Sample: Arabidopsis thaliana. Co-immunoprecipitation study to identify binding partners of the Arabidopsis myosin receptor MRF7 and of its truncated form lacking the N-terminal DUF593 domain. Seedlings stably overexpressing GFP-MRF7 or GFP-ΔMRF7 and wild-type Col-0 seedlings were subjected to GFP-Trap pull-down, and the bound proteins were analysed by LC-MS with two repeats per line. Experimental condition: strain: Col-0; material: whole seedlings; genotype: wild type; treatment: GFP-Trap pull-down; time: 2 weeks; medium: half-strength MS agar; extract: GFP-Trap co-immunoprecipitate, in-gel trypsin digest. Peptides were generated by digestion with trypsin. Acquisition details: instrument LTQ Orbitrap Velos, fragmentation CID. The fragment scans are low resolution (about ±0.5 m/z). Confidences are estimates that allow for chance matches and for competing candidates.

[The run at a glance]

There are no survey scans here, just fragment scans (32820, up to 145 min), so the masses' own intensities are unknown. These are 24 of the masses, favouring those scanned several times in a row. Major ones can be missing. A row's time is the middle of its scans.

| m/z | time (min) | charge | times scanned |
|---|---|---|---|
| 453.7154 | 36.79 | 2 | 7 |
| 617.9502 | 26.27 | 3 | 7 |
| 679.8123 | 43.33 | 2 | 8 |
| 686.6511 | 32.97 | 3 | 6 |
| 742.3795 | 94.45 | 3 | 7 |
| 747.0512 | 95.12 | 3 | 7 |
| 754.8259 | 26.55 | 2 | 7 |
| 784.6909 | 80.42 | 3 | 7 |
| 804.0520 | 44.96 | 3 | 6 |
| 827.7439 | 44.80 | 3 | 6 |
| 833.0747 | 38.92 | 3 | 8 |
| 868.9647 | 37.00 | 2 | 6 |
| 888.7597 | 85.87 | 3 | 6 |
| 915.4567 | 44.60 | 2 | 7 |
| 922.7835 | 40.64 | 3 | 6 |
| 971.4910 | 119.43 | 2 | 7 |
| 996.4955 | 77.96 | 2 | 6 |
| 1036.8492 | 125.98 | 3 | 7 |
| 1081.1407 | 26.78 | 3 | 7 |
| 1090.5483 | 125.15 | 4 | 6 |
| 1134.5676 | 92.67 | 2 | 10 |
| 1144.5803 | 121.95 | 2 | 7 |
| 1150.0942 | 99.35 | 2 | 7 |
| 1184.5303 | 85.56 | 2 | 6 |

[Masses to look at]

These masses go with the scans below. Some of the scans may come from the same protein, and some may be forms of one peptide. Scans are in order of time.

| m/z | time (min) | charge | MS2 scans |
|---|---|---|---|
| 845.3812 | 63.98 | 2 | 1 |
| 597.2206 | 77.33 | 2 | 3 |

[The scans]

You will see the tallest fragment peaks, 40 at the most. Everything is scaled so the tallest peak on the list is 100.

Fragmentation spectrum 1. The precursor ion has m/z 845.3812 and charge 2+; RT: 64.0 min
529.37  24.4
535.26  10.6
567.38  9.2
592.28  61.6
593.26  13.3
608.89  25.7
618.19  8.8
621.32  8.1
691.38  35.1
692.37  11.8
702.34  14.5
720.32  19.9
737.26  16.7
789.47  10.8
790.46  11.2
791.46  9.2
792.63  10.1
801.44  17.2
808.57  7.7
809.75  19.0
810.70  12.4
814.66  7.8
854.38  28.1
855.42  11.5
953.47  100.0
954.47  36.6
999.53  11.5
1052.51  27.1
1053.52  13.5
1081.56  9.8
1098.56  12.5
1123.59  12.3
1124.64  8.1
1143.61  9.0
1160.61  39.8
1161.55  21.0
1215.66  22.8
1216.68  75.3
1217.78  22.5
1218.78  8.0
Match: YSNSDAVVYVGC(pam)GER [70%]; none of these [30%]
From: V-type proton ATPase catalytic subunit A (VHA-A, O23654), if the peptide is right
Ions assigned:
535.26  y4
592.28  y5 +G
691.38  y6 +V
854.38  y7 +Y
953.47  y8 +V
1052.51  y9 +V
1123.59  y10 +A
737.26  b7
999.53  b9 +VY
1098.56  b10 +V
621.32  b6-NH3
1081.56  b10-NH3
808.57  a8
720.32  b7-NH3 or y13++
593.26  y5 isotope
692.37  y6 isotope
855.42  y7 isotope
954.47  y8 isotope
1053.52  y9 isotope
1124.64  y10 isotope

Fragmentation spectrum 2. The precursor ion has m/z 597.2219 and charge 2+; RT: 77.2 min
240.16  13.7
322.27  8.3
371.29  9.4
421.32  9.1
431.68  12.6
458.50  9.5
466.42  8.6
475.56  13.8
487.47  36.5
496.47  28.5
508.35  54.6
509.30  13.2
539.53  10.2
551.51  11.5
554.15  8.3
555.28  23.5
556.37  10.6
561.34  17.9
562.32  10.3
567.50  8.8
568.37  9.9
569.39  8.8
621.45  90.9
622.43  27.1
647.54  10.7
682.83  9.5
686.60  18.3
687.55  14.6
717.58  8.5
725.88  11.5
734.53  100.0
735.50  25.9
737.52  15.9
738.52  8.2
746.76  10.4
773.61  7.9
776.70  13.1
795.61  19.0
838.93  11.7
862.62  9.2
Match: not identified

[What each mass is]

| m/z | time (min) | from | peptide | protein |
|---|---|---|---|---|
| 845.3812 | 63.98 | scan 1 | YSNSDAVVYVGC(pam)GER (uncertain) | VHA-A, if the peptide is right |
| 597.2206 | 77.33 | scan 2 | unknown | - |